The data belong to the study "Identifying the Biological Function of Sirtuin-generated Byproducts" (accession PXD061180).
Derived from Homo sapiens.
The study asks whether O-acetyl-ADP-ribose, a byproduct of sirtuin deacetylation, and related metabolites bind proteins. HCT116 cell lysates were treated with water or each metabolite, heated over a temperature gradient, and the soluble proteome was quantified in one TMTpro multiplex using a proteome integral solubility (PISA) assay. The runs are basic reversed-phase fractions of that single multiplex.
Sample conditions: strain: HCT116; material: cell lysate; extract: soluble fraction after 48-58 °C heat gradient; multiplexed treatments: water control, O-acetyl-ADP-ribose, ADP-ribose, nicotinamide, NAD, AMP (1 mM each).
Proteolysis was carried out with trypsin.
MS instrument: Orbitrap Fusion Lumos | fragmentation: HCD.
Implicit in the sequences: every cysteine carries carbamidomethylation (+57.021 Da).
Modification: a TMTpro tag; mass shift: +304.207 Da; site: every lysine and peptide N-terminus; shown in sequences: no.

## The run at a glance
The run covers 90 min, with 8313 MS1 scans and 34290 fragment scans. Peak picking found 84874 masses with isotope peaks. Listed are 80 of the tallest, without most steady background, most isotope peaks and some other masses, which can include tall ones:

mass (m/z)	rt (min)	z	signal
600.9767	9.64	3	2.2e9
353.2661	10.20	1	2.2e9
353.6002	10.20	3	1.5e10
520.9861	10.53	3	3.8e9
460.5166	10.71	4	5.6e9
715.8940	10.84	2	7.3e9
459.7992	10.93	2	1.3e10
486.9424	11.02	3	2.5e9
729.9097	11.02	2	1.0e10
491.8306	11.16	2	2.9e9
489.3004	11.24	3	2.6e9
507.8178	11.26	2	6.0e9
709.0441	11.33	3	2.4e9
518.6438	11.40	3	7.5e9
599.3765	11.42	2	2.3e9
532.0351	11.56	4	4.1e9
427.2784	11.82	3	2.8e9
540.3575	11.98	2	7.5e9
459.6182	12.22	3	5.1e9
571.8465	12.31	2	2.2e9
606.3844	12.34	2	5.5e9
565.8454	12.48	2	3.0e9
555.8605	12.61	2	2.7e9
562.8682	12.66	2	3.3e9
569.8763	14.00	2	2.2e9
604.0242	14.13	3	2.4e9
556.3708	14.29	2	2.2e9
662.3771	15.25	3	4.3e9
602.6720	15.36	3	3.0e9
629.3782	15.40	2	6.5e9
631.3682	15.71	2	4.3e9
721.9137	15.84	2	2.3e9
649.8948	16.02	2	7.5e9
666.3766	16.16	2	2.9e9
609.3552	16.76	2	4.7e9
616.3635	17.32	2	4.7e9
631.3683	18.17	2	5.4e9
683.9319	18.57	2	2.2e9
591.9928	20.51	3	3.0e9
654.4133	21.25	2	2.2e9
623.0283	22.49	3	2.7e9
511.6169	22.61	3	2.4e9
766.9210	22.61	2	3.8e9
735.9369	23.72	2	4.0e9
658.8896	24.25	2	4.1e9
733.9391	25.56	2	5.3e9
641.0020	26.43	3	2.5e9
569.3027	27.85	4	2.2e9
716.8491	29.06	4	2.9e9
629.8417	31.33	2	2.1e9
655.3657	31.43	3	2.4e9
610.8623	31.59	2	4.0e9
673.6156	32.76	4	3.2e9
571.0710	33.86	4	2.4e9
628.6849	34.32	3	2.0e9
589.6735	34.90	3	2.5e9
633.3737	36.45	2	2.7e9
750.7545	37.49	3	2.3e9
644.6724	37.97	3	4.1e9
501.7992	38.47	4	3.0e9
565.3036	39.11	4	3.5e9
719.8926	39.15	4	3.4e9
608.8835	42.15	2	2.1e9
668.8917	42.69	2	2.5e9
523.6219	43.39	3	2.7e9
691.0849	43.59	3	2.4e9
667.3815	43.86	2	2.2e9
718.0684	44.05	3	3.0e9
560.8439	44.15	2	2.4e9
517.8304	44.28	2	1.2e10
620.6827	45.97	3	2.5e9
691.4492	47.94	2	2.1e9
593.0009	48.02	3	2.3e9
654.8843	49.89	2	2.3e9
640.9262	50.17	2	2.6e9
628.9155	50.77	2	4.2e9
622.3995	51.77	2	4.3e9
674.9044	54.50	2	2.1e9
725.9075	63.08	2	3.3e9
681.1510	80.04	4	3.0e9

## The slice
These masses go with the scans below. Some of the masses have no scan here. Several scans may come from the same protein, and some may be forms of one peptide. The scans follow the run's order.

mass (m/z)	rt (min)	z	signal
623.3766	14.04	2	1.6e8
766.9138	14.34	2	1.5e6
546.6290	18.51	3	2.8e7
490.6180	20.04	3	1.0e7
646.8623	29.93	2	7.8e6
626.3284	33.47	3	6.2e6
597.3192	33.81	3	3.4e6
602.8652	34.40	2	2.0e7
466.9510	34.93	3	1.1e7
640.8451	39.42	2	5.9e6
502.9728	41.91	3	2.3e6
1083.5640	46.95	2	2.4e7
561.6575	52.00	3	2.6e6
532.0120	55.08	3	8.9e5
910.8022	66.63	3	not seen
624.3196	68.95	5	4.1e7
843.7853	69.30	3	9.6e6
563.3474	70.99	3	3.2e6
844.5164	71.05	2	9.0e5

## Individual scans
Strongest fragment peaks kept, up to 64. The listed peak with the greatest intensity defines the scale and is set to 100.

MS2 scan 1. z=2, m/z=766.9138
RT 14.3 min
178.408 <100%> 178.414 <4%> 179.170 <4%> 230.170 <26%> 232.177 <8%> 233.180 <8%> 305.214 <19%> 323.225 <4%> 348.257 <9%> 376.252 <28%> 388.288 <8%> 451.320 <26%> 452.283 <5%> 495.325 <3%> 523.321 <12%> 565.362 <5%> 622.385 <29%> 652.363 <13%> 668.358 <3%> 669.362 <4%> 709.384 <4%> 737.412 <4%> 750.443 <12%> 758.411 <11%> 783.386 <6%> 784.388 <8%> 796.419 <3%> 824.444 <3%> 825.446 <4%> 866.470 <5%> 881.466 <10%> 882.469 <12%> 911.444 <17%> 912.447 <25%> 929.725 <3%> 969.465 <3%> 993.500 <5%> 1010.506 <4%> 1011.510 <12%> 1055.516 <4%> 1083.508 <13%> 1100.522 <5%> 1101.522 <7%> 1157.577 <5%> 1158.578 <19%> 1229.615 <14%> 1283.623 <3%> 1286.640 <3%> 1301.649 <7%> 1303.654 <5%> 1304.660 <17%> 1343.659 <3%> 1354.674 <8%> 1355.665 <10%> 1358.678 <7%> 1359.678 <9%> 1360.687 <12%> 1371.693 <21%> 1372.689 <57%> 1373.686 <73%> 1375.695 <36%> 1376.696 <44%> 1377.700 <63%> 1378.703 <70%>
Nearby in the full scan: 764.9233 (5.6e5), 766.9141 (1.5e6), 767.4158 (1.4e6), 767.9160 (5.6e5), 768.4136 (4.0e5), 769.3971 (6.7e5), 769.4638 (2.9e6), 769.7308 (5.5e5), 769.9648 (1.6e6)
Call: AFEGSDGNK
Probability correct: 99%
Source protein: U2 snRNP-associated SURP motif-containing protein (U2SURP, O15042)
Annotated peaks:
178.408 <100%>(none) 178.414 <4%>(none) 179.170 <4%>(none) 230.170 <26%>(none) 232.177 <8%>(none) 233.180 <8%>(none) 305.214 <19%>(tag ion) 323.225 <4%>(none) 348.257 <9%>(a_1) 376.252 <28%>(b_1) 388.288 <8%>(none) 451.320 <26%>(y_1) 452.283 <5%>(none) 495.325 <3%>(a_2) 523.321 <12%>(b_2) 565.362 <5%>(y_2) 622.385 <29%>(y_3) 652.363 <13%>(b_3) 668.358 <3%>(none) 669.362 <4%>(none) 709.384 <4%>(b_4) 737.412 <4%>(y_4) 750.443 <12%>(none) 758.411 <11%>(none) 783.386 <6%>(none) 784.388 <8%>(none) 796.419 <3%>(b_5) 824.444 <3%>(y_5) 825.446 <4%>(none) 866.470 <5%>(none) 881.466 <10%>(y_6) 882.469 <12%>(none) 911.444 <17%>(b_6) 912.447 <25%>(none) 929.725 <3%>(none) 969.465 <3%>(none) 993.500 <5%>(none) 1010.506 <4%>(y_7) 1011.510 <12%>(none) 1055.516 <4%>(none) 1083.508 <13%>(none) 1100.522 <5%>(none) 1101.522 <7%>(none) 1157.577 <5%>(y_8) 1158.578 <19%>(none) 1229.615 <14%>(none) 1283.623 <3%>(none) 1286.640 <3%>(none) 1301.649 <7%>(none) 1303.654 <5%>(none) 1304.660 <17%>(none) 1343.659 <3%>(none) 1354.674 <8%>(none) 1355.665 <10%>(none) 1358.678 <7%>(none) 1359.678 <9%>(none) 1360.687 <12%>(none) 1371.693 <21%>(none) 1372.689 <57%>(none) 1373.686 <73%>(none) 1375.695 <36%>(none) 1376.696 <44%>(none) 1377.700 <63%>(none) 1378.703 <70%>(none)

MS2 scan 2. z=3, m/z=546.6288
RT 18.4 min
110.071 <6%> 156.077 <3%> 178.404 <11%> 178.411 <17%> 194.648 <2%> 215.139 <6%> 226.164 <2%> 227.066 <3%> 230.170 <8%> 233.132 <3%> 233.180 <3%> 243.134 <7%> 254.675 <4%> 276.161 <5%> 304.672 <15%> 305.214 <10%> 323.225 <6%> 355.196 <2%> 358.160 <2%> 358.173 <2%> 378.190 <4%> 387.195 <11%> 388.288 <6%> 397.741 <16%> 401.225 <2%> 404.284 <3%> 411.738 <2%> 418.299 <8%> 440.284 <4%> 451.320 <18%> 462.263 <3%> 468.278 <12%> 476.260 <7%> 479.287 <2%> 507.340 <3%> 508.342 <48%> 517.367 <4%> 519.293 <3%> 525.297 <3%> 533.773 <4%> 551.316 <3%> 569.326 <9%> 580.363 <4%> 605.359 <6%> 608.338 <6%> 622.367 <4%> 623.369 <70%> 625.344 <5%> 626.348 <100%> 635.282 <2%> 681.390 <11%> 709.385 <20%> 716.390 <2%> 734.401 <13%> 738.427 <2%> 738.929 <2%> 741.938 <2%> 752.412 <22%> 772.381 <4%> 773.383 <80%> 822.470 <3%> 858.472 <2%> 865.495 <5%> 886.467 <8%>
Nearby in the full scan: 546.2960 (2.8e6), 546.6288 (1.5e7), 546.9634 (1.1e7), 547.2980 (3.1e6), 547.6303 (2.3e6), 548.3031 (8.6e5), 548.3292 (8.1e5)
Call: YTGM[+15.9949]LEDGK
Probability correct: 99%
Source protein: Peptidyl-prolyl cis-trans isomerase FKBP1A (FKBP1A, P62942) (or a close relative)
Annotated peaks:
110.071 <6%>(none) 156.077 <3%>(none) 178.404 <11%>(none) 178.411 <17%>(none) 194.648 <2%>(none) 215.139 <6%>(internal LE-CO) 226.164 <2%>(y_1^2+) 227.066 <3%>(none) 230.170 <8%>(none) 233.132 <3%>(none) 233.180 <3%>(none) 243.134 <7%>(internal LE) 254.675 <4%>(y_2^2+) 276.161 <5%>(none) 304.672 <15%>(none) 305.214 <10%>(tag ion) 323.225 <6%>(none) 355.196 <2%>(none) 358.160 <2%>(internal LED) 358.173 <2%>(none) 378.190 <4%>(none) 387.195 <11%>(none) 388.288 <6%>(none) 397.741 <16%>(none) 401.225 <2%>(none) 404.284 <3%>(none) 411.738 <2%>(none) 418.299 <8%>(none) 440.284 <4%>(a_1) 451.320 <18%>(y_1) 462.263 <3%>(none) 468.278 <12%>(b_1) 476.260 <7%>(none) 479.287 <2%>(none) 507.340 <3%>(none) 508.342 <48%>(y_2) 517.367 <4%>(none) 519.293 <3%>(none) 525.297 <3%>(precursor-CH4SO^3+) 533.773 <4%>(none) 551.316 <3%>(b_2-H2O) 569.326 <9%>(b_2) 580.363 <4%>(none) 605.359 <6%>(y_3-H2O) 608.338 <6%>(b_3-H2O) 622.367 <4%>(none) 623.369 <70%>(y_3) 625.344 <5%>(none) 626.348 <100%>(b_3) 635.282 <2%>(none) 681.390 <11%>(none) 709.385 <20%>(b_4-CH4SO) 716.390 <2%>(none) 734.401 <13%>(y_4-H2O) 738.427 <2%>(none) 738.929 <2%>(none) 741.938 <2%>(none) 752.412 <22%>(y_4) 772.381 <4%>(none) 773.383 <80%>(b_4) 822.470 <3%>(b_5-CH4SO) 858.472 <2%>(a_5) 865.495 <5%>(y_5) 886.467 <8%>(b_5)

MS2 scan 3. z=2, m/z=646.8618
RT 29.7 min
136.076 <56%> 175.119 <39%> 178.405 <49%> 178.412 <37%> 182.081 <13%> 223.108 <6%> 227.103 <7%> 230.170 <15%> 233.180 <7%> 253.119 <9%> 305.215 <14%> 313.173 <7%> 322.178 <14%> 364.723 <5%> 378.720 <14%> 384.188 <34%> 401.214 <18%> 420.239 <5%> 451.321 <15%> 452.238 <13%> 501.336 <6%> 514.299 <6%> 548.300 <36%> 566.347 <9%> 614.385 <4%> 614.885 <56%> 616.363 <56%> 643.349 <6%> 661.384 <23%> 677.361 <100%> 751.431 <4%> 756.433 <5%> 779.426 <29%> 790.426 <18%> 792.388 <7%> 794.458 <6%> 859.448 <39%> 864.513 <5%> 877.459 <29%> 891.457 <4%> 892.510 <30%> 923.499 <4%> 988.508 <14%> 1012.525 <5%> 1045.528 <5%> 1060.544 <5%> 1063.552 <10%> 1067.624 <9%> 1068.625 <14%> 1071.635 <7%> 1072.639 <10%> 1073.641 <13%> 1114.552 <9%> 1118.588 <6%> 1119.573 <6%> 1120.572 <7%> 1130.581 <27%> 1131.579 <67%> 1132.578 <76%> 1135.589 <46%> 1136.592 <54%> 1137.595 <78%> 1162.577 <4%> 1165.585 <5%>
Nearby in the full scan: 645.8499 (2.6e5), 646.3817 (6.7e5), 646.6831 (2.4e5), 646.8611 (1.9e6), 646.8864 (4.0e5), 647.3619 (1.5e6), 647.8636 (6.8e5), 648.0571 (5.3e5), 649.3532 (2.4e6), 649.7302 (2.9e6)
Call: PVDYLPER
Probability correct: 99%
Source protein: Prolyl 4-hydroxylase subunit alpha-2 (P4HA2, O15460)
Annotated peaks:
136.076 <56%>(immonium Y) 175.119 <39%>(y_1) 178.405 <49%>(none) 178.412 <37%>(none) 182.081 <13%>(none) 223.108 <6%>(none) 227.103 <7%>(none) 230.170 <15%>(none) 233.180 <7%>(none) 253.119 <9%>(none) 305.215 <14%>(tag ion) 313.173 <7%>(none) 322.178 <14%>(none) 364.723 <5%>(none) 378.720 <14%>(none) 384.188 <34%>(y_3-NH3) 401.214 <18%>(y_3) 420.239 <5%>(none) 451.321 <15%>(none) 452.238 <13%>(none) 501.336 <6%>(b_2) 514.299 <6%>(y_4) 548.300 <36%>(none) 566.347 <9%>(none) 614.385 <4%>(none) 614.885 <56%>(none) 616.363 <56%>(b_3) 643.349 <6%>(none) 661.384 <23%>(none) 677.361 <100%>(y_5) 751.431 <4%>(a_4) 756.433 <5%>(none) 779.426 <29%>(b_4) 790.426 <18%>(none) 792.388 <7%>(y_6) 794.458 <6%>(none) 859.448 <39%>(none) 864.513 <5%>(a_5) 877.459 <29%>(none) 891.457 <4%>(y_7) 892.510 <30%>(b_5) 923.499 <4%>(none) 988.508 <14%>(none) 1012.525 <5%>(none) 1045.528 <5%>(none) 1060.544 <5%>(none) 1063.552 <10%>(none) 1067.624 <9%>(none) 1068.625 <14%>(none) 1071.635 <7%>(none) 1072.639 <10%>(none) 1073.641 <13%>(none) 1114.552 <9%>(none) 1118.588 <6%>(none) 1119.573 <6%>(none) 1120.572 <7%>(none) 1130.581 <27%>(none) 1131.579 <67%>(none) 1132.578 <76%>(none) 1135.589 <46%>(none) 1136.592 <54%>(none) 1137.595 <78%>(none) 1162.577 <4%>(none) 1165.585 <5%>(none)

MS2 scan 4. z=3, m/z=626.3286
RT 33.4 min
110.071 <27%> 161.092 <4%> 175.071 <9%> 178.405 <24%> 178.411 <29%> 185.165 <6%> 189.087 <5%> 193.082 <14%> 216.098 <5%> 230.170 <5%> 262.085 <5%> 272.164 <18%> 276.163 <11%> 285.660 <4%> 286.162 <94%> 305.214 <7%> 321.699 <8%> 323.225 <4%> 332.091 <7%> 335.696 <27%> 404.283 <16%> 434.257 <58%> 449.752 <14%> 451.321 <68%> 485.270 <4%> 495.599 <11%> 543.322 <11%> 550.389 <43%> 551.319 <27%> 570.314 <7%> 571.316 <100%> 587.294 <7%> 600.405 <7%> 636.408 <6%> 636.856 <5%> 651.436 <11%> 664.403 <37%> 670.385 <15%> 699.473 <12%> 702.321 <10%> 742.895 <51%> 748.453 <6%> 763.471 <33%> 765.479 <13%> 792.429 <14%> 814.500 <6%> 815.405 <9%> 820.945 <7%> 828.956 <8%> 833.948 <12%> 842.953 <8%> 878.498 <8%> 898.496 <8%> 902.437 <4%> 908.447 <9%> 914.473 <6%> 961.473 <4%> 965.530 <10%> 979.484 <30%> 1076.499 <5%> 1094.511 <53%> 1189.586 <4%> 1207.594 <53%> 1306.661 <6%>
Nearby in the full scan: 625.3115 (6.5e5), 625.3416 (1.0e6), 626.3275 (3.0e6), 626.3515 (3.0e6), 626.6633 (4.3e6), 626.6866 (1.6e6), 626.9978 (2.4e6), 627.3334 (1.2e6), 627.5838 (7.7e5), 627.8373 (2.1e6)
Call: EHVIDAFRPDVTSS
Probability correct: 99%
Source protein: TNF receptor-associated factor 2 (TRAF2, Q12933)
Annotated peaks:
110.071 <27%>(immonium H) 161.092 <4%>(internal TS-CO) 175.071 <9%>(y_2-H2O) 178.405 <24%>(none) 178.411 <29%>(none) 185.165 <6%>(none) 189.087 <5%>(internal TS) 193.082 <14%>(y_2) 216.098 <5%>(none) 230.170 <5%>(none) 262.085 <5%>(none) 272.164 <18%>(none) 276.163 <11%>(none) 285.660 <4%>(none) 286.162 <94%>(b_2^2+) 305.214 <7%>(tag ion) 321.699 <8%>(none) 323.225 <4%>(none) 332.091 <7%>(none) 335.696 <27%>(b_3^2+) 404.283 <16%>(none) 434.257 <58%>(b_1) 449.752 <14%>(b_5^2+) 451.321 <68%>(none) 485.270 <4%>(b_6^2+) 495.599 <11%>(none) 543.322 <11%>(a_2) 550.389 <43%>(none) 551.319 <27%>(none) 570.314 <7%>(none) 571.316 <100%>(b_2) 587.294 <7%>(none) 600.405 <7%>(none) 636.408 <6%>(none) 636.856 <5%>(b_8^2+) 651.436 <11%>(none) 664.403 <37%>(none) 670.385 <15%>(b_3) 699.473 <12%>(none) 702.321 <10%>(none) 742.895 <51%>(b_10^2+) 748.453 <6%>(none) 763.471 <33%>(none) 765.479 <13%>(none) 792.429 <14%>(b_11^2+) 814.500 <6%>(none) 815.405 <9%>(none) 820.945 <7%>(none) 828.956 <8%>(none) 833.948 <12%>(b_12-H2O^2+) 842.953 <8%>(b_12^2+) 878.498 <8%>(none) 898.496 <8%>(b_5) 902.437 <4%>(none) 908.447 <9%>(y_8) 914.473 <6%>(none) 961.473 <4%>(y_9-H2O) 965.530 <10%>(none) 979.484 <30%>(y_9) 1076.499 <5%>(y_10-H2O) 1094.511 <53%>(y_10) 1189.586 <4%>(y_11-H2O) 1207.594 <53%>(y_11) 1306.661 <6%>(y_12)

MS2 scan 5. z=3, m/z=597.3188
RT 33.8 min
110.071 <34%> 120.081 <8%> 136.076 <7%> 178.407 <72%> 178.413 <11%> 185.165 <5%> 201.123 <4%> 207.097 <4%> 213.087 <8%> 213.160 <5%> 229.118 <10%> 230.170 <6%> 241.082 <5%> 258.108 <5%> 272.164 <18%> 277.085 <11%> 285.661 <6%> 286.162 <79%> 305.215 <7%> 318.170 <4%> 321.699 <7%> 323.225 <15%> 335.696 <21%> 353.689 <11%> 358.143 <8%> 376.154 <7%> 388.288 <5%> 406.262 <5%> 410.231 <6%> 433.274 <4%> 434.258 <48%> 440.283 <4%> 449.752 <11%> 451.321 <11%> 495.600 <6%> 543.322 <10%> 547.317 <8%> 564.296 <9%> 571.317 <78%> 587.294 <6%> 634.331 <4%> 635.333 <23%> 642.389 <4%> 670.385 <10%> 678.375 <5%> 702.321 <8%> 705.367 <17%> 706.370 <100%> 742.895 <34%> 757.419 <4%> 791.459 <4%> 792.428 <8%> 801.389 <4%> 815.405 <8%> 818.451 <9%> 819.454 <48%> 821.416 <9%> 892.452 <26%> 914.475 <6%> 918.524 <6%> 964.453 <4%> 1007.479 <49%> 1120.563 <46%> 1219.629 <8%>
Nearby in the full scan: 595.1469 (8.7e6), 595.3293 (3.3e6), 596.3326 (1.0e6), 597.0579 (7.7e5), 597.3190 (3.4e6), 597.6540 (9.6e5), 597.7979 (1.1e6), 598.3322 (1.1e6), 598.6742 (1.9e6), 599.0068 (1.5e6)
Compared with scan 4, the neutral mass is about 87.03 Da lighter. Recurring here: scan 4's b_1, b_2, b_2^2+, b_3, b_3^2+, b_5^2+, b_10^2+ and b_11^2+. Shifted by that mass: scan 4's y_8 to 821.416 (y_7 here), y_9 to 892.452 (y_8 here), y_10 to 1007.479 (y_9 here), y_11 to 1120.563 (y_10 here), y_12 to 1219.629 (y_11 here).
Call: EHVIDAFRPDVTS
Probability correct: 99%
Source protein: TNF receptor-associated factor 2 (TRAF2, Q12933)
Annotated peaks:
110.071 <34%>(immonium H) 120.081 <8%>(immonium F) 136.076 <7%>(none) 178.407 <72%>(none) 178.413 <11%>(none) 185.165 <5%>(internal VI-CO) 201.123 <4%>(internal VT) 207.097 <4%>(y_2) 213.087 <8%>(internal PD) 213.160 <5%>(internal VI) 229.118 <10%>(internal ID) 230.170 <6%>(none) 241.082 <5%>(none) 258.108 <5%>(none) 272.164 <18%>(none) 277.085 <11%>(none) 285.661 <6%>(none) 286.162 <79%>(b_2^2+) 305.215 <7%>(tag ion) 318.170 <4%>(none) 321.699 <7%>(none) 323.225 <15%>(none) 335.696 <21%>(b_3^2+) 353.689 <11%>(none) 358.143 <8%>(none) 376.154 <7%>(none) 388.288 <5%>(none) 406.262 <5%>(a_1) 410.231 <6%>(none) 433.274 <4%>(none) 434.258 <48%>(b_1) 440.283 <4%>(none) 449.752 <11%>(b_5^2+) 451.321 <11%>(none) 495.600 <6%>(none) 543.322 <10%>(a_2) 547.317 <8%>(none) 564.296 <9%>(none) 571.317 <78%>(b_2) 587.294 <6%>(none) 634.331 <4%>(none) 635.333 <23%>(none) 642.389 <4%>(a_3) 670.385 <10%>(b_3) 678.375 <5%>(none) 702.321 <8%>(none) 705.367 <17%>(none) 706.370 <100%>(none) 742.895 <34%>(b_10^2+) 757.419 <4%>(none) 791.459 <4%>(none) 792.428 <8%>(b_11^2+) 801.389 <4%>(none) 815.405 <8%>(none) 818.451 <9%>(none) 819.454 <48%>(none) 821.416 <9%>(y_7) 892.452 <26%>(y_8) 914.475 <6%>(none) 918.524 <6%>(none) 964.453 <4%>(none) 1007.479 <49%>(y_9) 1120.563 <46%>(y_10) 1219.629 <8%>(y_11)

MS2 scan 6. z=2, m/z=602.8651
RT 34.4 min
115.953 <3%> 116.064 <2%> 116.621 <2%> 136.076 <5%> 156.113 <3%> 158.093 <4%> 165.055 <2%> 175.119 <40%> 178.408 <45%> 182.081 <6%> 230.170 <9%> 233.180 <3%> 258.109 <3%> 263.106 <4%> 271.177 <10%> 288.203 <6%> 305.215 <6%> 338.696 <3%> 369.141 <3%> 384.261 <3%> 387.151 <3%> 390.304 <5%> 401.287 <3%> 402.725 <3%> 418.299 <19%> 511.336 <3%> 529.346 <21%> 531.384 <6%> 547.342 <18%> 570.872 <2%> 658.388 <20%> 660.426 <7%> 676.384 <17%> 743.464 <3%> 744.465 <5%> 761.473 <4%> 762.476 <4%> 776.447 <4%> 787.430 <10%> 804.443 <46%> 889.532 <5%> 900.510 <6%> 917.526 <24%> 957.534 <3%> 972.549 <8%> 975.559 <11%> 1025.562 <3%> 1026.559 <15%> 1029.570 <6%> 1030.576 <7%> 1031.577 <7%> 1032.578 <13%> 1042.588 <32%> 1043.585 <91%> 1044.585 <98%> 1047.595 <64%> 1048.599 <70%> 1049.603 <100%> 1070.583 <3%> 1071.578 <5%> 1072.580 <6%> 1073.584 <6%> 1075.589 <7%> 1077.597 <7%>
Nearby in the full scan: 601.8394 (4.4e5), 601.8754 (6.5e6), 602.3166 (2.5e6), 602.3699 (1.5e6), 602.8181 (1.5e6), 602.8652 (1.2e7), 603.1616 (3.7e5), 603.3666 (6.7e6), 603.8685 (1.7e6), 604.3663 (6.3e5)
Call: LEEQILR
Probability correct: 99%
Source protein: PAXIP1-associated glutamate-rich protein 1 (PAGR1, Q9BTK6)
Annotated peaks:
115.953 <3%>(none) 116.064 <2%>(none) 116.621 <2%>(none) 136.076 <5%>(none) 156.113 <3%>(none) 158.093 <4%>(y_1-NH3) 165.055 <2%>(none) 175.119 <40%>(y_1) 178.408 <45%>(none) 182.081 <6%>(none) 230.170 <9%>(none) 233.180 <3%>(none) 258.109 <3%>(none) 263.106 <4%>(none) 271.177 <10%>(y_2-NH3) 288.203 <6%>(y_2) 305.215 <6%>(tag ion) 338.696 <3%>(none) 369.141 <3%>(internal EEQ-H2O) 384.261 <3%>(y_3-NH3) 387.151 <3%>(internal EEQ) 390.304 <5%>(a_1) 401.287 <3%>(y_3) 402.725 <3%>(none) 418.299 <19%>(b_1) 511.336 <3%>(y_4-H2O) 529.346 <21%>(y_4) 531.384 <6%>(none) 547.342 <18%>(b_2) 570.872 <2%>(none) 658.388 <20%>(y_5) 660.426 <7%>(none) 676.384 <17%>(b_3) 743.464 <3%>(none) 744.465 <5%>(none) 761.473 <4%>(none) 762.476 <4%>(none) 776.447 <4%>(a_4) 787.430 <10%>(y_6) 804.443 <46%>(b_4) 889.532 <5%>(a_5) 900.510 <6%>(none) 917.526 <24%>(b_5) 957.534 <3%>(none) 972.549 <8%>(none) 975.559 <11%>(none) 1025.562 <3%>(none) 1026.559 <15%>(none) 1029.570 <6%>(none) 1030.576 <7%>(none) 1031.577 <7%>(none) 1032.578 <13%>(none) 1042.588 <32%>(none) 1043.585 <91%>(none) 1044.585 <98%>(none) 1047.595 <64%>(none) 1048.599 <70%>(none) 1049.603 <100%>(none) 1070.583 <3%>(none) 1071.578 <5%>(none) 1072.580 <6%>(none) 1073.584 <6%>(none) 1075.589 <7%>(none) 1077.597 <7%>(none)

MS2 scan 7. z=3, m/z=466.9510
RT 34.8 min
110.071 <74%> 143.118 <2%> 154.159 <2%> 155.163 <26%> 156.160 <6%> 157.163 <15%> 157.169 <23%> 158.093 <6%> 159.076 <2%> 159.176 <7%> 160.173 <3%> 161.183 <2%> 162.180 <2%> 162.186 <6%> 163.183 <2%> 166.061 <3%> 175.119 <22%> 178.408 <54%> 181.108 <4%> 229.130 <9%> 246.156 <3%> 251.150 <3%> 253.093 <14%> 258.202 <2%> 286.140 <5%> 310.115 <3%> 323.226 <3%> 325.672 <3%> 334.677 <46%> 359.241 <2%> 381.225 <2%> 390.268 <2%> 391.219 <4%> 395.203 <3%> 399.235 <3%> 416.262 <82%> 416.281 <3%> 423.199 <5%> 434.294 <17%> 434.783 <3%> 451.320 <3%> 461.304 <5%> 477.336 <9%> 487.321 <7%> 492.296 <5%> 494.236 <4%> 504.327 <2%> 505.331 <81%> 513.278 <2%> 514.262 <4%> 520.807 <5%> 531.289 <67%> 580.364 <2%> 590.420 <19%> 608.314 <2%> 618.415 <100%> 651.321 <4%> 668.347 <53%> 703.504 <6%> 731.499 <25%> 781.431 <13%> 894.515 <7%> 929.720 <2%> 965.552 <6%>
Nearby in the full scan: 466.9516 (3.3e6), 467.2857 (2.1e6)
Call: TVLVADHLAR
Probability correct: 90%
Source protein: DALR anticodon-binding domain-containing protein 3 (DALRD3, Q5D0E6)
Annotated peaks:
110.071 <74%>(immonium H) 143.118 <2%>(none) 154.159 <2%>(none) 155.163 <26%>(none) 156.160 <6%>(none) 157.163 <15%>(none) 157.169 <23%>(none) 158.093 <6%>(y_1-NH3) 159.076 <2%>(none) 159.176 <7%>(none) 160.173 <3%>(none) 161.183 <2%>(none) 162.180 <2%>(none) 162.186 <6%>(none) 163.183 <2%>(none) 166.061 <3%>(none) 175.119 <22%>(y_1) 178.408 <54%>(none) 181.108 <4%>(none) 229.130 <9%>(y_2-NH3) 246.156 <3%>(y_2) 251.150 <3%>(none) 253.093 <14%>(none) 258.202 <2%>(none) 286.140 <5%>(internal VAD) 310.115 <3%>(none) 323.226 <3%>(none) 325.672 <3%>(none) 334.677 <46%>(none) 359.241 <2%>(y_3) 381.225 <2%>(none) 390.268 <2%>(none) 391.219 <4%>(y_7^2+) 395.203 <3%>(none) 399.235 <3%>(none) 416.262 <82%>(none) 416.281 <3%>(none) 423.199 <5%>(internal VADH) 434.294 <17%>(none) 434.783 <3%>(none) 451.320 <3%>(none) 461.304 <5%>(none) 477.336 <9%>(a_2) 487.321 <7%>(b_2-H2O) 492.296 <5%>(none) 494.236 <4%>(none) 504.327 <2%>(none) 505.331 <81%>(b_2) 513.278 <2%>(none) 514.262 <4%>(none) 520.807 <5%>(b_7^2+) 531.289 <67%>(none) 580.364 <2%>(none) 590.420 <19%>(a_3) 608.314 <2%>(none) 618.415 <100%>(b_3) 651.321 <4%>(none) 668.347 <53%>(none) 703.504 <6%>(none) 731.499 <25%>(none) 781.431 <13%>(y_7) 894.515 <7%>(y_8) 929.720 <2%>(none) 965.552 <6%>(none)

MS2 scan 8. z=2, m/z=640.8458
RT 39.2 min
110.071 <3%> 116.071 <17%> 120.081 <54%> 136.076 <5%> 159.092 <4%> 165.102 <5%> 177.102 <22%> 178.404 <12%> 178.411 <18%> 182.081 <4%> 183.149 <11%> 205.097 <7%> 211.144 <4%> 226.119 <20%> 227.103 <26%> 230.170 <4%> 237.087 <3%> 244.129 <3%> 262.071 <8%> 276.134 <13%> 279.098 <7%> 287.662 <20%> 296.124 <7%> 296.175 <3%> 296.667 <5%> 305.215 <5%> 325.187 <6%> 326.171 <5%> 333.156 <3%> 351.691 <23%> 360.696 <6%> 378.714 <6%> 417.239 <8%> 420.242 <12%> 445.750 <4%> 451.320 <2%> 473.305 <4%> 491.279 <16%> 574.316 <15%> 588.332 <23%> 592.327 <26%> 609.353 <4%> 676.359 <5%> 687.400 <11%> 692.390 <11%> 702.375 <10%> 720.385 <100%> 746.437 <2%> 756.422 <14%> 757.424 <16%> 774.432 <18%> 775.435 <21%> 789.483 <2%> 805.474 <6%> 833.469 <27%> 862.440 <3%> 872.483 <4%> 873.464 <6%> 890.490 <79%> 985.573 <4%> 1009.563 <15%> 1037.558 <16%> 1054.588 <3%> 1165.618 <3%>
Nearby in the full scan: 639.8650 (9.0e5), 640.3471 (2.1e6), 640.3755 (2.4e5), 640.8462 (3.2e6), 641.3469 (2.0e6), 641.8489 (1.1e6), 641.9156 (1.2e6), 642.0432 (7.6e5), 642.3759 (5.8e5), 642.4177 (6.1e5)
Call: DATQLGFQP
Probability correct: 99%
Source protein: MHC class I polypeptide-related sequence A (MICA, Q29983)
Annotated peaks:
110.071 <3%>(none) 116.071 <17%>(y_1) 120.081 <54%>(immonium F) 136.076 <5%>(none) 159.092 <4%>(none) 165.102 <5%>(none) 177.102 <22%>(internal GF-CO) 178.404 <12%>(none) 178.411 <18%>(none) 182.081 <4%>(none) 183.149 <11%>(none) 205.097 <7%>(internal GF) 211.144 <4%>(none) 226.119 <20%>(y_2-H2O) 227.103 <26%>(y_2-NH3) 230.170 <4%>(none) 237.087 <3%>(none) 244.129 <3%>(y_2) 262.071 <8%>(none) 276.134 <13%>(internal FQ) 279.098 <7%>(none) 287.662 <20%>(none) 296.124 <7%>(none) 296.175 <3%>(none) 296.667 <5%>(none) 305.215 <5%>(tag ion) 325.187 <6%>(none) 326.171 <5%>(none) 333.156 <3%>(internal GFQ) 351.691 <23%>(none) 360.696 <6%>(none) 378.714 <6%>(none) 417.239 <8%>(none) 420.242 <12%>(b_1) 445.750 <4%>(none) 451.320 <2%>(none) 473.305 <4%>(none) 491.279 <16%>(b_2) 574.316 <15%>(b_3-H2O) 588.332 <23%>(none) 592.327 <26%>(b_3) 609.353 <4%>(none) 676.359 <5%>(none) 687.400 <11%>(none) 692.390 <11%>(a_4) 702.375 <10%>(b_4-H2O) 720.385 <100%>(b_4) 746.437 <2%>(none) 756.422 <14%>(none) 757.424 <16%>(none) 774.432 <18%>(none) 775.435 <21%>(none) 789.483 <2%>(none) 805.474 <6%>(a_5) 833.469 <27%>(b_5) 862.440 <3%>(none) 872.483 <4%>(b_6-H2O) 873.464 <6%>(b_6-NH3) 890.490 <79%>(b_6) 985.573 <4%>(none) 1009.563 <15%>(a_7) 1037.558 <16%>(b_7) 1054.588 <3%>(none) 1165.618 <3%>(b_8)

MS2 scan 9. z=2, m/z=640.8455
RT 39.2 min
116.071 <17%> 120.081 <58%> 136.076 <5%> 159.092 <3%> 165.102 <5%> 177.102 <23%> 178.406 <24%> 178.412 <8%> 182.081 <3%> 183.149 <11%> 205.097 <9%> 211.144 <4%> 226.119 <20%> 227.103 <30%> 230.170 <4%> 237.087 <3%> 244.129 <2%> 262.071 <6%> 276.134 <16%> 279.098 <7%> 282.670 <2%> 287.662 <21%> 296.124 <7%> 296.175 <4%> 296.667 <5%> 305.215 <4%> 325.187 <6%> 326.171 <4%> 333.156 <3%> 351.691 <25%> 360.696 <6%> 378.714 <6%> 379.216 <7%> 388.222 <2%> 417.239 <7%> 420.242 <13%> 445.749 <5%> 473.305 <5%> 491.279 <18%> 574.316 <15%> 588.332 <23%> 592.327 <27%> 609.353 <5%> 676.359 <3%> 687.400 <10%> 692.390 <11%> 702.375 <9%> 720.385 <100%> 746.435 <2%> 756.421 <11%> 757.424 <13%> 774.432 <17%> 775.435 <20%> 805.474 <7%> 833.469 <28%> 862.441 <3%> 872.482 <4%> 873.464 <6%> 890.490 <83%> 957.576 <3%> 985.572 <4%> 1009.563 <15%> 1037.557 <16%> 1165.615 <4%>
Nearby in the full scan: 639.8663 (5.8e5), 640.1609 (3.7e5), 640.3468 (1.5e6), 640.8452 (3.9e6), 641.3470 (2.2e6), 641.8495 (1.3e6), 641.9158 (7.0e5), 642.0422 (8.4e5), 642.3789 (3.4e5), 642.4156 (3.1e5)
Same precursor as scan 8 and at about the same time. Recurring here: scan 8's b_3, b_4, b_5, b_6, b_7, b_8, y_1 and y_2.
Call: DATQLGFQP
Probability correct: 99%
Source protein: MHC class I polypeptide-related sequence A (MICA, Q29983)
Annotated peaks:
116.071 <17%>(y_1) 120.081 <58%>(immonium F) 136.076 <5%>(none) 159.092 <3%>(none) 165.102 <5%>(none) 177.102 <23%>(internal GF-CO) 178.406 <24%>(none) 178.412 <8%>(none) 182.081 <3%>(none) 183.149 <11%>(none) 205.097 <9%>(internal GF) 211.144 <4%>(none) 226.119 <20%>(y_2-H2O) 227.103 <30%>(y_2-NH3) 230.170 <4%>(none) 237.087 <3%>(none) 244.129 <2%>(y_2) 262.071 <6%>(none) 276.134 <16%>(internal FQ) 279.098 <7%>(none) 282.670 <2%>(none) 287.662 <21%>(none) 296.124 <7%>(none) 296.175 <4%>(none) 296.667 <5%>(none) 305.215 <4%>(tag ion) 325.187 <6%>(none) 326.171 <4%>(none) 333.156 <3%>(internal GFQ) 351.691 <25%>(none) 360.696 <6%>(none) 378.714 <6%>(none) 379.216 <7%>(none) 388.222 <2%>(none) 417.239 <7%>(none) 420.242 <13%>(b_1) 445.749 <5%>(none) 473.305 <5%>(none) 491.279 <18%>(b_2) 574.316 <15%>(b_3-H2O) 588.332 <23%>(none) 592.327 <27%>(b_3) 609.353 <5%>(none) 676.359 <3%>(none) 687.400 <10%>(none) 692.390 <11%>(a_4) 702.375 <9%>(b_4-H2O) 720.385 <100%>(b_4) 746.435 <2%>(none) 756.421 <11%>(none) 757.424 <13%>(none) 774.432 <17%>(none) 775.435 <20%>(none) 805.474 <7%>(a_5) 833.469 <28%>(b_5) 862.441 <3%>(none) 872.482 <4%>(b_6-H2O) 873.464 <6%>(b_6-NH3) 890.490 <83%>(b_6) 957.576 <3%>(none) 985.572 <4%>(none) 1009.563 <15%>(a_7) 1037.557 <16%>(b_7) 1165.615 <4%>(b_8)

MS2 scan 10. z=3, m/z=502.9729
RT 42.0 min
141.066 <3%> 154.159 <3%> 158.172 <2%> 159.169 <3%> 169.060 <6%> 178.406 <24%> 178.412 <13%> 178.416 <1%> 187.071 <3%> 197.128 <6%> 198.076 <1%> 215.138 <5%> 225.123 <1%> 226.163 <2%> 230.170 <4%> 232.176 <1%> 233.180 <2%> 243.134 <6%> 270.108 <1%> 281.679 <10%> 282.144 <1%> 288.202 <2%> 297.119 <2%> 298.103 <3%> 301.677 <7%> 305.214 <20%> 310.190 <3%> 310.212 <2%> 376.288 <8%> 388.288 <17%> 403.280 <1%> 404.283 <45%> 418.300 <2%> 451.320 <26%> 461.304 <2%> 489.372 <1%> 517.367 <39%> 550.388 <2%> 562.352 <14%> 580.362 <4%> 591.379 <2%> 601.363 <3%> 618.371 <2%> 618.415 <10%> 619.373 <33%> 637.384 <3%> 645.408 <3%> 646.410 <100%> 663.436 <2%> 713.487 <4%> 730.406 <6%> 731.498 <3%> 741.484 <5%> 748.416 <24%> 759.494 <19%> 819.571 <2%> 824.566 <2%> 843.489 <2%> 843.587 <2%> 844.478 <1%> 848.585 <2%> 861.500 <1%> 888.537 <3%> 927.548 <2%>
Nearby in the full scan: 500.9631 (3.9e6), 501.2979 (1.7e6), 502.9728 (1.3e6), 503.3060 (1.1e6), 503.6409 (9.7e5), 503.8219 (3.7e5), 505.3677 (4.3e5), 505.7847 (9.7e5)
Call: VLELEGE[-18.0106]K
Probability correct: 80%
Source protein: COP9 signalosome complex subunit 2 (COPS2, P61201), if the peptide is right
Annotated peaks:
141.066 <3%>(internal GE[-18.0106]-CO) 154.159 <3%>(none) 158.172 <2%>(none) 159.169 <3%>(none) 169.060 <6%>(internal GE[-18.0106]) 178.406 <24%>(none) 178.412 <13%>(none) 178.416 <1%>(none) 187.071 <3%>(internal EG) 197.128 <6%>(none) 198.076 <1%>(none) 215.138 <5%>(internal LE-CO) 225.123 <1%>(internal LE-H2O) 226.163 <2%>(y_1^2+) 230.170 <4%>(none) 232.176 <1%>(none) 233.180 <2%>(none) 243.134 <6%>(internal LE) 270.108 <1%>(none) 281.679 <10%>(y_2^2+) 282.144 <1%>(none) 288.202 <2%>(none) 297.119 <2%>(none) 298.103 <3%>(internal EGE[-18.0106]) 301.677 <7%>(y_3-NH3^2+) 305.214 <20%>(tag ion) 310.190 <3%>(y_3^2+) 310.212 <2%>(none) 376.288 <8%>(a_1) 388.288 <17%>(none) 403.280 <1%>(none) 404.283 <45%>(b_1) 418.300 <2%>(none) 451.320 <26%>(y_1) 461.304 <2%>(none) 489.372 <1%>(a_2) 517.367 <39%>(b_2) 550.388 <2%>(none) 562.352 <14%>(y_2) 580.362 <4%>(none) 591.379 <2%>(none) 601.363 <3%>(y_3-H2O) 618.371 <2%>(none) 618.415 <10%>(a_3) 619.373 <33%>(y_3) 637.384 <3%>(none) 645.408 <3%>(none) 646.410 <100%>(b_3) 663.436 <2%>(none) 713.487 <4%>(none) 730.406 <6%>(y_4-H2O) 731.498 <3%>(a_4) 741.484 <5%>(b_4-H2O) 748.416 <24%>(y_4) 759.494 <19%>(b_4) 819.571 <2%>(none) 824.566 <2%>(none) 843.489 <2%>(y_5-H2O) 843.587 <2%>(none) 844.478 <1%>(y_5-NH3) 848.585 <2%>(none) 861.500 <1%>(y_5) 888.537 <3%>(b_5) 927.548 <2%>(b_6-H2O)

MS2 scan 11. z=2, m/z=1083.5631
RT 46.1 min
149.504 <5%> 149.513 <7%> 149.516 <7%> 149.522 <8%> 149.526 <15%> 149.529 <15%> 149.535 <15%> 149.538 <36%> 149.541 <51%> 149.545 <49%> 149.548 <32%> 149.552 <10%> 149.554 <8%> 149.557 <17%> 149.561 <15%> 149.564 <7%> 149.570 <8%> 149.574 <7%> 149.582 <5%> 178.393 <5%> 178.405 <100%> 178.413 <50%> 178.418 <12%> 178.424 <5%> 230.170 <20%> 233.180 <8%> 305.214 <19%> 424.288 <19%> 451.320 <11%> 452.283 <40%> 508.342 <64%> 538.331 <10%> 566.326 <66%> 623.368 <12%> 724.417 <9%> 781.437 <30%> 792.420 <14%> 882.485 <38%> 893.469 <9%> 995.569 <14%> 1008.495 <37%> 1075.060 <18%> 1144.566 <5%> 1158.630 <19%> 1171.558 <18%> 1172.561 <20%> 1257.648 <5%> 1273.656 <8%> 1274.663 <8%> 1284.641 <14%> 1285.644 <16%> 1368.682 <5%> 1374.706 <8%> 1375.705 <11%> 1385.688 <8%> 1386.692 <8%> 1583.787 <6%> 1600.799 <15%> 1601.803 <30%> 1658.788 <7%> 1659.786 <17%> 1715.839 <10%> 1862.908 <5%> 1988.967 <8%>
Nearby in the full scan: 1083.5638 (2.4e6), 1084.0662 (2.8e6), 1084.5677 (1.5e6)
Call: FNPETDYLTGTDGK
Probability correct: 99%
Source protein: Aconitate hydratase, mitochondrial (ACO2, Q99798)
Annotated peaks:
149.504 <5%>(none) 149.513 <7%>(none) 149.516 <7%>(none) 149.522 <8%>(none) 149.526 <15%>(none) 149.529 <15%>(none) 149.535 <15%>(none) 149.538 <36%>(none) 149.541 <51%>(none) 149.545 <49%>(none) 149.548 <32%>(none) 149.552 <10%>(none) 149.554 <8%>(none) 149.557 <17%>(none) 149.561 <15%>(none) 149.564 <7%>(none) 149.570 <8%>(none) 149.574 <7%>(none) 149.582 <5%>(none) 178.393 <5%>(none) 178.405 <100%>(none) 178.413 <50%>(none) 178.418 <12%>(none) 178.424 <5%>(none) 230.170 <20%>(none) 233.180 <8%>(none) 305.214 <19%>(tag ion) 424.288 <19%>(a_1) 451.320 <11%>(y_1) 452.283 <40%>(b_1) 508.342 <64%>(y_2) 538.331 <10%>(a_2) 566.326 <66%>(b_2) 623.368 <12%>(y_3) 724.417 <9%>(y_4) 781.437 <30%>(y_5) 792.420 <14%>(b_4) 882.485 <38%>(y_6) 893.469 <9%>(b_5) 995.569 <14%>(y_7) 1008.495 <37%>(b_6) 1075.060 <18%>(precursor-NH3^2+) 1144.566 <5%>(none) 1158.630 <19%>(y_8) 1171.558 <18%>(b_7) 1172.561 <20%>(b_7 M+1) 1257.648 <5%>(none) 1273.656 <8%>(y_9) 1274.663 <8%>(y_9 M+1) 1284.641 <14%>(b_8) 1285.644 <16%>(b_8 M+1) 1368.682 <5%>(none) 1374.706 <8%>(y_10) 1375.705 <11%>(y_10 M+1) 1385.688 <8%>(b_9) 1386.692 <8%>(b_9 M+1) 1583.787 <6%>(y_12-NH3) 1600.799 <15%>(y_12) 1601.803 <30%>(none) 1658.788 <7%>(b_12) 1659.786 <17%>(none) 1715.839 <10%>(none) 1862.908 <5%>(none) 1988.967 <8%>(none)

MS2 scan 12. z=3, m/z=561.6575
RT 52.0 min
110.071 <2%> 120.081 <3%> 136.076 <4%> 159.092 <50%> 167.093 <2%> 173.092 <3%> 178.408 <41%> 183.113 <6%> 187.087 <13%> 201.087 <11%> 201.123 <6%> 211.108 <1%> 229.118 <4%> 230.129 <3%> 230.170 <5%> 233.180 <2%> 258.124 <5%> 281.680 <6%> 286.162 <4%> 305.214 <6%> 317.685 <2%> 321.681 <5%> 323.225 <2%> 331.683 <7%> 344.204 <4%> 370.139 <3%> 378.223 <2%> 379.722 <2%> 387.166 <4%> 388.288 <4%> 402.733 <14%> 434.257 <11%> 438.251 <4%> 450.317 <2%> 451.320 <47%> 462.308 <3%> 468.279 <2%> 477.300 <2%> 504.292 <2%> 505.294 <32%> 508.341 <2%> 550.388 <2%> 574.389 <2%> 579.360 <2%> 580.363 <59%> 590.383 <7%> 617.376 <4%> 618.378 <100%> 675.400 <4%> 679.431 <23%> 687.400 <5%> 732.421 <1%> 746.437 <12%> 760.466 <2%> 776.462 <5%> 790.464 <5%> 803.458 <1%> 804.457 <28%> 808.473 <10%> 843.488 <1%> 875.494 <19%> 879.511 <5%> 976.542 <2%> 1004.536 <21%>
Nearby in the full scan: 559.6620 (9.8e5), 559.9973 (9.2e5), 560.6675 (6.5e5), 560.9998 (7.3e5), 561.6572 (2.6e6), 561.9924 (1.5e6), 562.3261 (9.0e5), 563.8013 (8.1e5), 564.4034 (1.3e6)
Call: EAIWAEVEK
Probability correct: 99%
Source protein: Protein DOP1B (DOP1B, Q9Y3R5)
Annotated peaks:
110.071 <2%>(none) 120.081 <3%>(none) 136.076 <4%>(none) 159.092 <50%>(immonium W) 167.093 <2%>(none) 173.092 <3%>(internal AE-CO) 178.408 <41%>(none) 183.113 <6%>(none) 187.087 <13%>(none) 201.087 <11%>(internal AE) 201.123 <6%>(internal EV-CO) 211.108 <1%>(internal EV-H2O) 229.118 <4%>(internal EV) 230.129 <3%>(internal WA-CO) 230.170 <5%>(none) 233.180 <2%>(none) 258.124 <5%>(internal WA) 281.680 <6%>(y_2-H2O^2+) 286.162 <4%>(none) 305.214 <6%>(tag ion) 317.685 <2%>(none) 321.681 <5%>(none) 323.225 <2%>(none) 331.683 <7%>(none) 344.204 <4%>(none) 370.139 <3%>(none) 378.223 <2%>(none) 379.722 <2%>(none) 387.166 <4%>(internal WAE) 388.288 <4%>(none) 402.733 <14%>(none) 434.257 <11%>(b_1) 438.251 <4%>(none) 450.317 <2%>(none) 451.320 <47%>(y_1) 462.308 <3%>(none) 468.279 <2%>(none) 477.300 <2%>(a_2) 504.292 <2%>(none) 505.294 <32%>(b_2) 508.341 <2%>(none) 550.388 <2%>(none) 574.389 <2%>(none) 579.360 <2%>(none) 580.363 <59%>(y_2) 590.383 <7%>(a_3) 617.376 <4%>(none) 618.378 <100%>(b_3) 675.400 <4%>(none) 679.431 <23%>(y_3) 687.400 <5%>(none) 732.421 <1%>(none) 746.437 <12%>(none) 760.466 <2%>(none) 776.462 <5%>(a_4) 790.464 <5%>(y_4-H2O) 803.458 <1%>(none) 804.457 <28%>(b_4) 808.473 <10%>(y_4) 843.488 <1%>(none) 875.494 <19%>(b_5) 879.511 <5%>(y_5) 976.542 <2%>(a_6) 1004.536 <21%>(b_6)

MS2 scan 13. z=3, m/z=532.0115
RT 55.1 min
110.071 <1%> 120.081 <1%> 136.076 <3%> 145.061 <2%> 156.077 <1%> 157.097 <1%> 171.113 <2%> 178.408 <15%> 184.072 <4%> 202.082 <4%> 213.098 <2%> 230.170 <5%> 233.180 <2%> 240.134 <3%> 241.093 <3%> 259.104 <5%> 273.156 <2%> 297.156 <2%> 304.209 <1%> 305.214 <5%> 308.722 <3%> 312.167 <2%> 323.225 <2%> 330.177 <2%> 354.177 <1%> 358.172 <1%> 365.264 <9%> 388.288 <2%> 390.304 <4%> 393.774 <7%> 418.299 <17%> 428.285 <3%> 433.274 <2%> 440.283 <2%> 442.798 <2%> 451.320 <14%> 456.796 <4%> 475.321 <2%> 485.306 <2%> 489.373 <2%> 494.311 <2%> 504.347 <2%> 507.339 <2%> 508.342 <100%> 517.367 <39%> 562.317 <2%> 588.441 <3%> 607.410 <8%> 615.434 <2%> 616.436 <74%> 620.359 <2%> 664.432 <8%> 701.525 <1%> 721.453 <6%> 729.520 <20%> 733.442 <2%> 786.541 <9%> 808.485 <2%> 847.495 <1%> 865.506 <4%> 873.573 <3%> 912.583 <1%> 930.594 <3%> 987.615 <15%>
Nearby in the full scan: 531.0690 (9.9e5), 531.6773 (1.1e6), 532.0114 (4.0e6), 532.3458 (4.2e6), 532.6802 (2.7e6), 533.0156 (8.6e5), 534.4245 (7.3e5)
Call: LVVLGSGGVGK
Probability correct: 99%
Source protein: Ras-related protein Rap-1b (RAP1B, P61224) (or a close relative)
Annotated peaks:
110.071 <1%>(none) 120.081 <1%>(none) 136.076 <3%>(none) 145.061 <2%>(internal GS) 156.077 <1%>(none) 157.097 <1%>(internal GV) 171.113 <2%>(internal LG) 178.408 <15%>(none) 184.072 <4%>(internal GSG-H2O) 202.082 <4%>(internal GSG) 213.098 <2%>(none) 230.170 <5%>(none) 233.180 <2%>(none) 240.134 <3%>(none) 241.093 <3%>(none) 259.104 <5%>(internal GSGG) 273.156 <2%>(none) 297.156 <2%>(none) 304.209 <1%>(y_3^2+) 305.214 <5%>(tag ion) 308.722 <3%>(none) 312.167 <2%>(none) 323.225 <2%>(none) 330.177 <2%>(none) 354.177 <1%>(none) 358.172 <1%>(none) 365.264 <9%>(none) 388.288 <2%>(none) 390.304 <4%>(a_1) 393.774 <7%>(none) 418.299 <17%>(b_1) 428.285 <3%>(none) 433.274 <2%>(none) 440.283 <2%>(none) 442.798 <2%>(none) 451.320 <14%>(y_1) 456.796 <4%>(none) 475.321 <2%>(none) 485.306 <2%>(none) 489.373 <2%>(a_2) 494.311 <2%>(none) 504.347 <2%>(none) 507.339 <2%>(none) 508.342 <100%>(y_2) 517.367 <39%>(b_2) 562.317 <2%>(none) 588.441 <3%>(a_3) 607.410 <8%>(y_3) 615.434 <2%>(none) 616.436 <74%>(b_3) 620.359 <2%>(none) 664.432 <8%>(y_4) 701.525 <1%>(a_4) 721.453 <6%>(y_5) 729.520 <20%>(b_4) 733.442 <2%>(none) 786.541 <9%>(b_5) 808.485 <2%>(y_6) 847.495 <1%>(y_7-H2O) 865.506 <4%>(y_7) 873.573 <3%>(b_6) 912.583 <1%>(b_7-H2O) 930.594 <3%>(b_7) 987.615 <15%>(b_8)

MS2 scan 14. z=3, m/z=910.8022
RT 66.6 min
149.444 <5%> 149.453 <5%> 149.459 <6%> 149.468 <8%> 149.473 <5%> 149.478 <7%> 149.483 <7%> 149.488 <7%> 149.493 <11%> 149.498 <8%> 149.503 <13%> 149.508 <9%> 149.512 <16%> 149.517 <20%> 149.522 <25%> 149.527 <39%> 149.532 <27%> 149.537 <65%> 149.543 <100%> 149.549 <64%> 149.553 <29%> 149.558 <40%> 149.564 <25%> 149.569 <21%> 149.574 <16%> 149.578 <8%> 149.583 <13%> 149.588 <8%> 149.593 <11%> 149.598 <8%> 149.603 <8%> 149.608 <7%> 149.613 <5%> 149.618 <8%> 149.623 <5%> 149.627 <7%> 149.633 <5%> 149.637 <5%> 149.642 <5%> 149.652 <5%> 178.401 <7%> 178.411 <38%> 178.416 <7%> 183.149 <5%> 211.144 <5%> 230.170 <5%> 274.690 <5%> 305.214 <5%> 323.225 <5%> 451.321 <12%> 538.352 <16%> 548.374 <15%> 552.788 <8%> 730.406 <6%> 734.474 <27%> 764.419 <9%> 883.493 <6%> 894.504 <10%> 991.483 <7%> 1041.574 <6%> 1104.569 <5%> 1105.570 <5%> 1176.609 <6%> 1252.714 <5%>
Call: PVNDM[+15.9949]NIASGCPLFCPVSK
Probability correct: 90%
Source protein: TNF receptor-associated factor 2 (TRAF2, Q12933)
Annotated peaks:
149.444 <5%>(none) 149.453 <5%>(none) 149.459 <6%>(none) 149.468 <8%>(none) 149.473 <5%>(none) 149.478 <7%>(none) 149.483 <7%>(none) 149.488 <7%>(none) 149.493 <11%>(none) 149.498 <8%>(none) 149.503 <13%>(none) 149.508 <9%>(none) 149.512 <16%>(none) 149.517 <20%>(none) 149.522 <25%>(none) 149.527 <39%>(none) 149.532 <27%>(none) 149.537 <65%>(none) 149.543 <100%>(none) 149.549 <64%>(none) 149.553 <29%>(none) 149.558 <40%>(none) 149.564 <25%>(none) 149.569 <21%>(none) 149.574 <16%>(none) 149.578 <8%>(none) 149.583 <13%>(none) 149.588 <8%>(none) 149.593 <11%>(none) 149.598 <8%>(none) 149.603 <8%>(none) 149.608 <7%>(none) 149.613 <5%>(none) 149.618 <8%>(none) 149.623 <5%>(none) 149.627 <7%>(none) 149.633 <5%>(none) 149.637 <5%>(none) 149.642 <5%>(none) 149.652 <5%>(none) 178.401 <7%>(none) 178.411 <38%>(none) 178.416 <7%>(none) 183.149 <5%>(none) 211.144 <5%>(none) 230.170 <5%>(none) 274.690 <5%>(none) 305.214 <5%>(tag ion) 323.225 <5%>(none) 451.321 <12%>(y_1) 538.352 <16%>(y_2) 548.374 <15%>(none) 552.788 <8%>(none) 730.406 <6%>(b_4) 734.474 <27%>(y_4) 764.419 <9%>(none) 883.493 <6%>(none) 894.504 <10%>(y_5) 991.483 <7%>(b_6) 1041.574 <6%>(y_6) 1104.569 <5%>(b_7) 1105.570 <5%>(b_7 M+1) 1176.609 <6%>(none) 1252.714 <5%>(none)

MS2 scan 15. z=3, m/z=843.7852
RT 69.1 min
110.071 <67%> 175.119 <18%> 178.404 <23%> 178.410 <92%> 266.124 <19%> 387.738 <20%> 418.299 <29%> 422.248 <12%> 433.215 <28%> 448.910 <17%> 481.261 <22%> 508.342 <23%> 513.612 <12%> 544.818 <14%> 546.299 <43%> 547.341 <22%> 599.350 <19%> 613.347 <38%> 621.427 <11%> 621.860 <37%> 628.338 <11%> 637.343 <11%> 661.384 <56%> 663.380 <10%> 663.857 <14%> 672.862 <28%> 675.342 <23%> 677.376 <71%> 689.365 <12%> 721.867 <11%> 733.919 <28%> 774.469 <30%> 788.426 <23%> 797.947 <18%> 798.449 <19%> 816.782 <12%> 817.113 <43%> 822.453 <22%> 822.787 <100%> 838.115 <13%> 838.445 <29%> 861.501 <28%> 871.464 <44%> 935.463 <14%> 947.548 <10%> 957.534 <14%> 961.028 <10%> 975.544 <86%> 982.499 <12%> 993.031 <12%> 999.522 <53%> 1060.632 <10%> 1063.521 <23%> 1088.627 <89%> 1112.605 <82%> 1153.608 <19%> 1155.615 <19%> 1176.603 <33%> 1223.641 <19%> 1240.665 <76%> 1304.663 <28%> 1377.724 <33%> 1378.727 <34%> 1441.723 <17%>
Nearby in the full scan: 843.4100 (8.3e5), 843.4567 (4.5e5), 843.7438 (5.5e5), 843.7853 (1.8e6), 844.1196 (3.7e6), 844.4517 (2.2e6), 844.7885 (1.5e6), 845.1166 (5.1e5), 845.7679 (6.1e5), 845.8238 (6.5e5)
Call: IENLSNLHQLQM[+15.9949]LELGSNR
Probability correct: 99%
Source protein: Protein phosphatase 1 regulatory subunit 7 (PPP1R7, Q15435)
Annotated peaks:
110.071 <67%>(immonium H) 175.119 <18%>(y_1) 178.404 <23%>(none) 178.410 <92%>(none) 266.124 <19%>(internal HQ) 387.738 <20%>(none) 418.299 <29%>(b_1) 422.248 <12%>(none) 433.215 <28%>(y_4) 448.910 <17%>(none) 481.261 <22%>(none) 508.342 <23%>(none) 513.612 <12%>(none) 544.818 <14%>(none) 546.299 <43%>(y_5) 547.341 <22%>(b_2) 599.350 <19%>(none) 613.347 <38%>(b_8^2+) 621.427 <11%>(none) 621.860 <37%>(none) 628.338 <11%>(none) 637.343 <11%>(none) 661.384 <56%>(b_3) 663.380 <10%>(none) 663.857 <14%>(none) 672.862 <28%>(none) 675.342 <23%>(y_6) 677.376 <71%>(b_9^2+) 689.365 <12%>(none) 721.867 <11%>(none) 733.919 <28%>(b_10^2+) 774.469 <30%>(b_4) 788.426 <23%>(y_7) 797.947 <18%>(b_11^2+) 798.449 <19%>(b_11^2+ M+1) 816.782 <12%>(none) 817.113 <43%>(none) 822.453 <22%>(precursor-CH4SO^3+) 822.787 <100%>(none) 838.115 <13%>(precursor-NH3^3+) 838.445 <29%>(precursor-NH3^3+ M+1) 861.501 <28%>(b_5) 871.464 <44%>(b_12^2+) 935.463 <14%>(y_8) 947.548 <10%>(a_6) 957.534 <14%>(b_6-H2O) 961.028 <10%>(none) 975.544 <86%>(b_6) 982.499 <12%>(none) 993.031 <12%>(none) 999.522 <53%>(y_9-CH4SO) 1060.632 <10%>(a_7) 1063.521 <23%>(y_9) 1088.627 <89%>(b_7) 1112.605 <82%>(y_10-CH4SO) 1153.608 <19%>(none) 1155.615 <19%>(none) 1176.603 <33%>(y_10) 1223.641 <19%>(none) 1240.665 <76%>(y_11-CH4SO) 1304.663 <28%>(y_11) 1377.724 <33%>(y_12-CH4SO) 1378.727 <34%>(y_12-CH4SO M+1) 1441.723 <17%>(y_12)

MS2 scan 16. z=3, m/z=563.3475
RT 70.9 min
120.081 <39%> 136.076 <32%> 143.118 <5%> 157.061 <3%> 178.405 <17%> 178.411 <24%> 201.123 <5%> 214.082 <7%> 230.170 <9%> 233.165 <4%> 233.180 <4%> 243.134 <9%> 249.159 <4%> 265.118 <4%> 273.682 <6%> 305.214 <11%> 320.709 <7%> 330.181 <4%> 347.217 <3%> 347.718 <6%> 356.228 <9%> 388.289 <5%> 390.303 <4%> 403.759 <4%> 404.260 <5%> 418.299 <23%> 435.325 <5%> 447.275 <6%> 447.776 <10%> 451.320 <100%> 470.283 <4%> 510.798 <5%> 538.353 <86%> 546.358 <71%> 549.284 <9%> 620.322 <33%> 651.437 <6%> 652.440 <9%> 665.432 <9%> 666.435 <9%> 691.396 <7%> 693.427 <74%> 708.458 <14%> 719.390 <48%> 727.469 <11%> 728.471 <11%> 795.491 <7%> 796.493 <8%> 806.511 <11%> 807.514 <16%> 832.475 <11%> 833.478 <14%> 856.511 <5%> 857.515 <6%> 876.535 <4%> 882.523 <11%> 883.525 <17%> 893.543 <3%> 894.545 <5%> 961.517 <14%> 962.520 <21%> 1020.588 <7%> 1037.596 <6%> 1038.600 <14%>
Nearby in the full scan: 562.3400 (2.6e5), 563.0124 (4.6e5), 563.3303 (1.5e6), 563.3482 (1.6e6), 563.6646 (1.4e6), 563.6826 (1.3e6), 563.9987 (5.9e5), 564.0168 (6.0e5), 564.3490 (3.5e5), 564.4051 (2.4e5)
Call: LQFISSGLSK
Probability correct: 99%
Source protein: Aconitate hydratase, mitochondrial (ACO2, Q99798)
Annotated peaks:
120.081 <39%>(immonium F) 136.076 <32%>(none) 143.118 <5%>(none) 157.061 <3%>(none) 178.405 <17%>(none) 178.411 <24%>(none) 201.123 <5%>(internal IS) 214.082 <7%>(none) 230.170 <9%>(none) 233.165 <4%>(none) 233.180 <4%>(none) 243.134 <9%>(none) 249.159 <4%>(none) 265.118 <4%>(none) 273.682 <6%>(none) 305.214 <11%>(tag ion) 320.709 <7%>(none) 330.181 <4%>(none) 347.217 <3%>(none) 347.718 <6%>(none) 356.228 <9%>(none) 388.289 <5%>(none) 390.303 <4%>(a_1) 403.759 <4%>(none) 404.260 <5%>(none) 418.299 <23%>(b_1) 435.325 <5%>(none) 447.275 <6%>(none) 447.776 <10%>(none) 451.320 <100%>(y_1) 470.283 <4%>(none) 510.798 <5%>(none) 538.353 <86%>(y_2) 546.358 <71%>(b_2) 549.284 <9%>(none) 620.322 <33%>(none) 651.437 <6%>(y_3) 652.440 <9%>(none) 665.432 <9%>(a_3) 666.435 <9%>(none) 691.396 <7%>(none) 693.427 <74%>(b_3) 708.458 <14%>(y_4) 719.390 <48%>(none) 727.469 <11%>(none) 728.471 <11%>(none) 795.491 <7%>(y_5) 796.493 <8%>(none) 806.511 <11%>(b_4) 807.514 <16%>(none) 832.475 <11%>(none) 833.478 <14%>(none) 856.511 <5%>(none) 857.515 <6%>(none) 876.535 <4%>(none) 882.523 <11%>(y_6) 883.525 <17%>(none) 893.543 <3%>(b_5) 894.545 <5%>(none) 961.517 <14%>(none) 962.520 <21%>(none) 1020.588 <7%>(none) 1037.596 <6%>(b_7) 1038.600 <14%>(none)

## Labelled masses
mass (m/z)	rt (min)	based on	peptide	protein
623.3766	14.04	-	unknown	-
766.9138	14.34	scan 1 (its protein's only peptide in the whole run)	AFEGSDGNK	U2SURP (rests on one peptide)
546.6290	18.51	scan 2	YTGM[+15.9949]LEDGK	FKBP1A (or a close relative)
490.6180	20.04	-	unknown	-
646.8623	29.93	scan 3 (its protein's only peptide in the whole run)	PVDYLPER	P4HA2 (rests on one peptide)
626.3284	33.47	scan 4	EHVIDAFRPDVTSS	TRAF2
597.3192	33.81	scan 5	EHVIDAFRPDVTS	TRAF2
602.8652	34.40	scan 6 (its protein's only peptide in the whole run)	LEEQILR	PAGR1 (rests on one peptide)
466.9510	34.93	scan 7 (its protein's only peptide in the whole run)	TVLVADHLAR	DALRD3 (rests on one peptide)
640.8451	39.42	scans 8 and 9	DATQLGFQP	MICA
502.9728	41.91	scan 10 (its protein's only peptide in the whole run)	VLELEGE[-18.0106]K (uncertain)	COPS2, if the peptide is right (rests on one peptide)
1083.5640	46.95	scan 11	FNPETDYLTGTDGK	ACO2
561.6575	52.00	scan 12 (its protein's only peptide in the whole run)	EAIWAEVEK	DOP1B (rests on one peptide)
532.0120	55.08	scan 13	LVVLGSGGVGK	RAP1B (or a close relative)
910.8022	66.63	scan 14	PVNDM[+15.9949]NIASGCPLFCPVSK	TRAF2
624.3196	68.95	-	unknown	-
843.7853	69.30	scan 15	IENLSNLHQLQM[+15.9949]LELGSNR	PPP1R7
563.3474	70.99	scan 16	LQFISSGLSK	ACO2
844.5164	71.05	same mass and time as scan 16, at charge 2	LQFISSGLSK	ACO2

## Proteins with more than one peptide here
- Scans 4, 5 and 14: 3 peptides of TNF receptor-associated factor 2 (TRAF2, Q12933). These scans cover residues 441-454 and 459-477 of its 501 residues.
- Scans 11 and 16: 2 peptides of Aconitate hydratase, mitochondrial (ACO2, Q99798). These scans cover residues 108-117 and 507-520 of its 780 residues.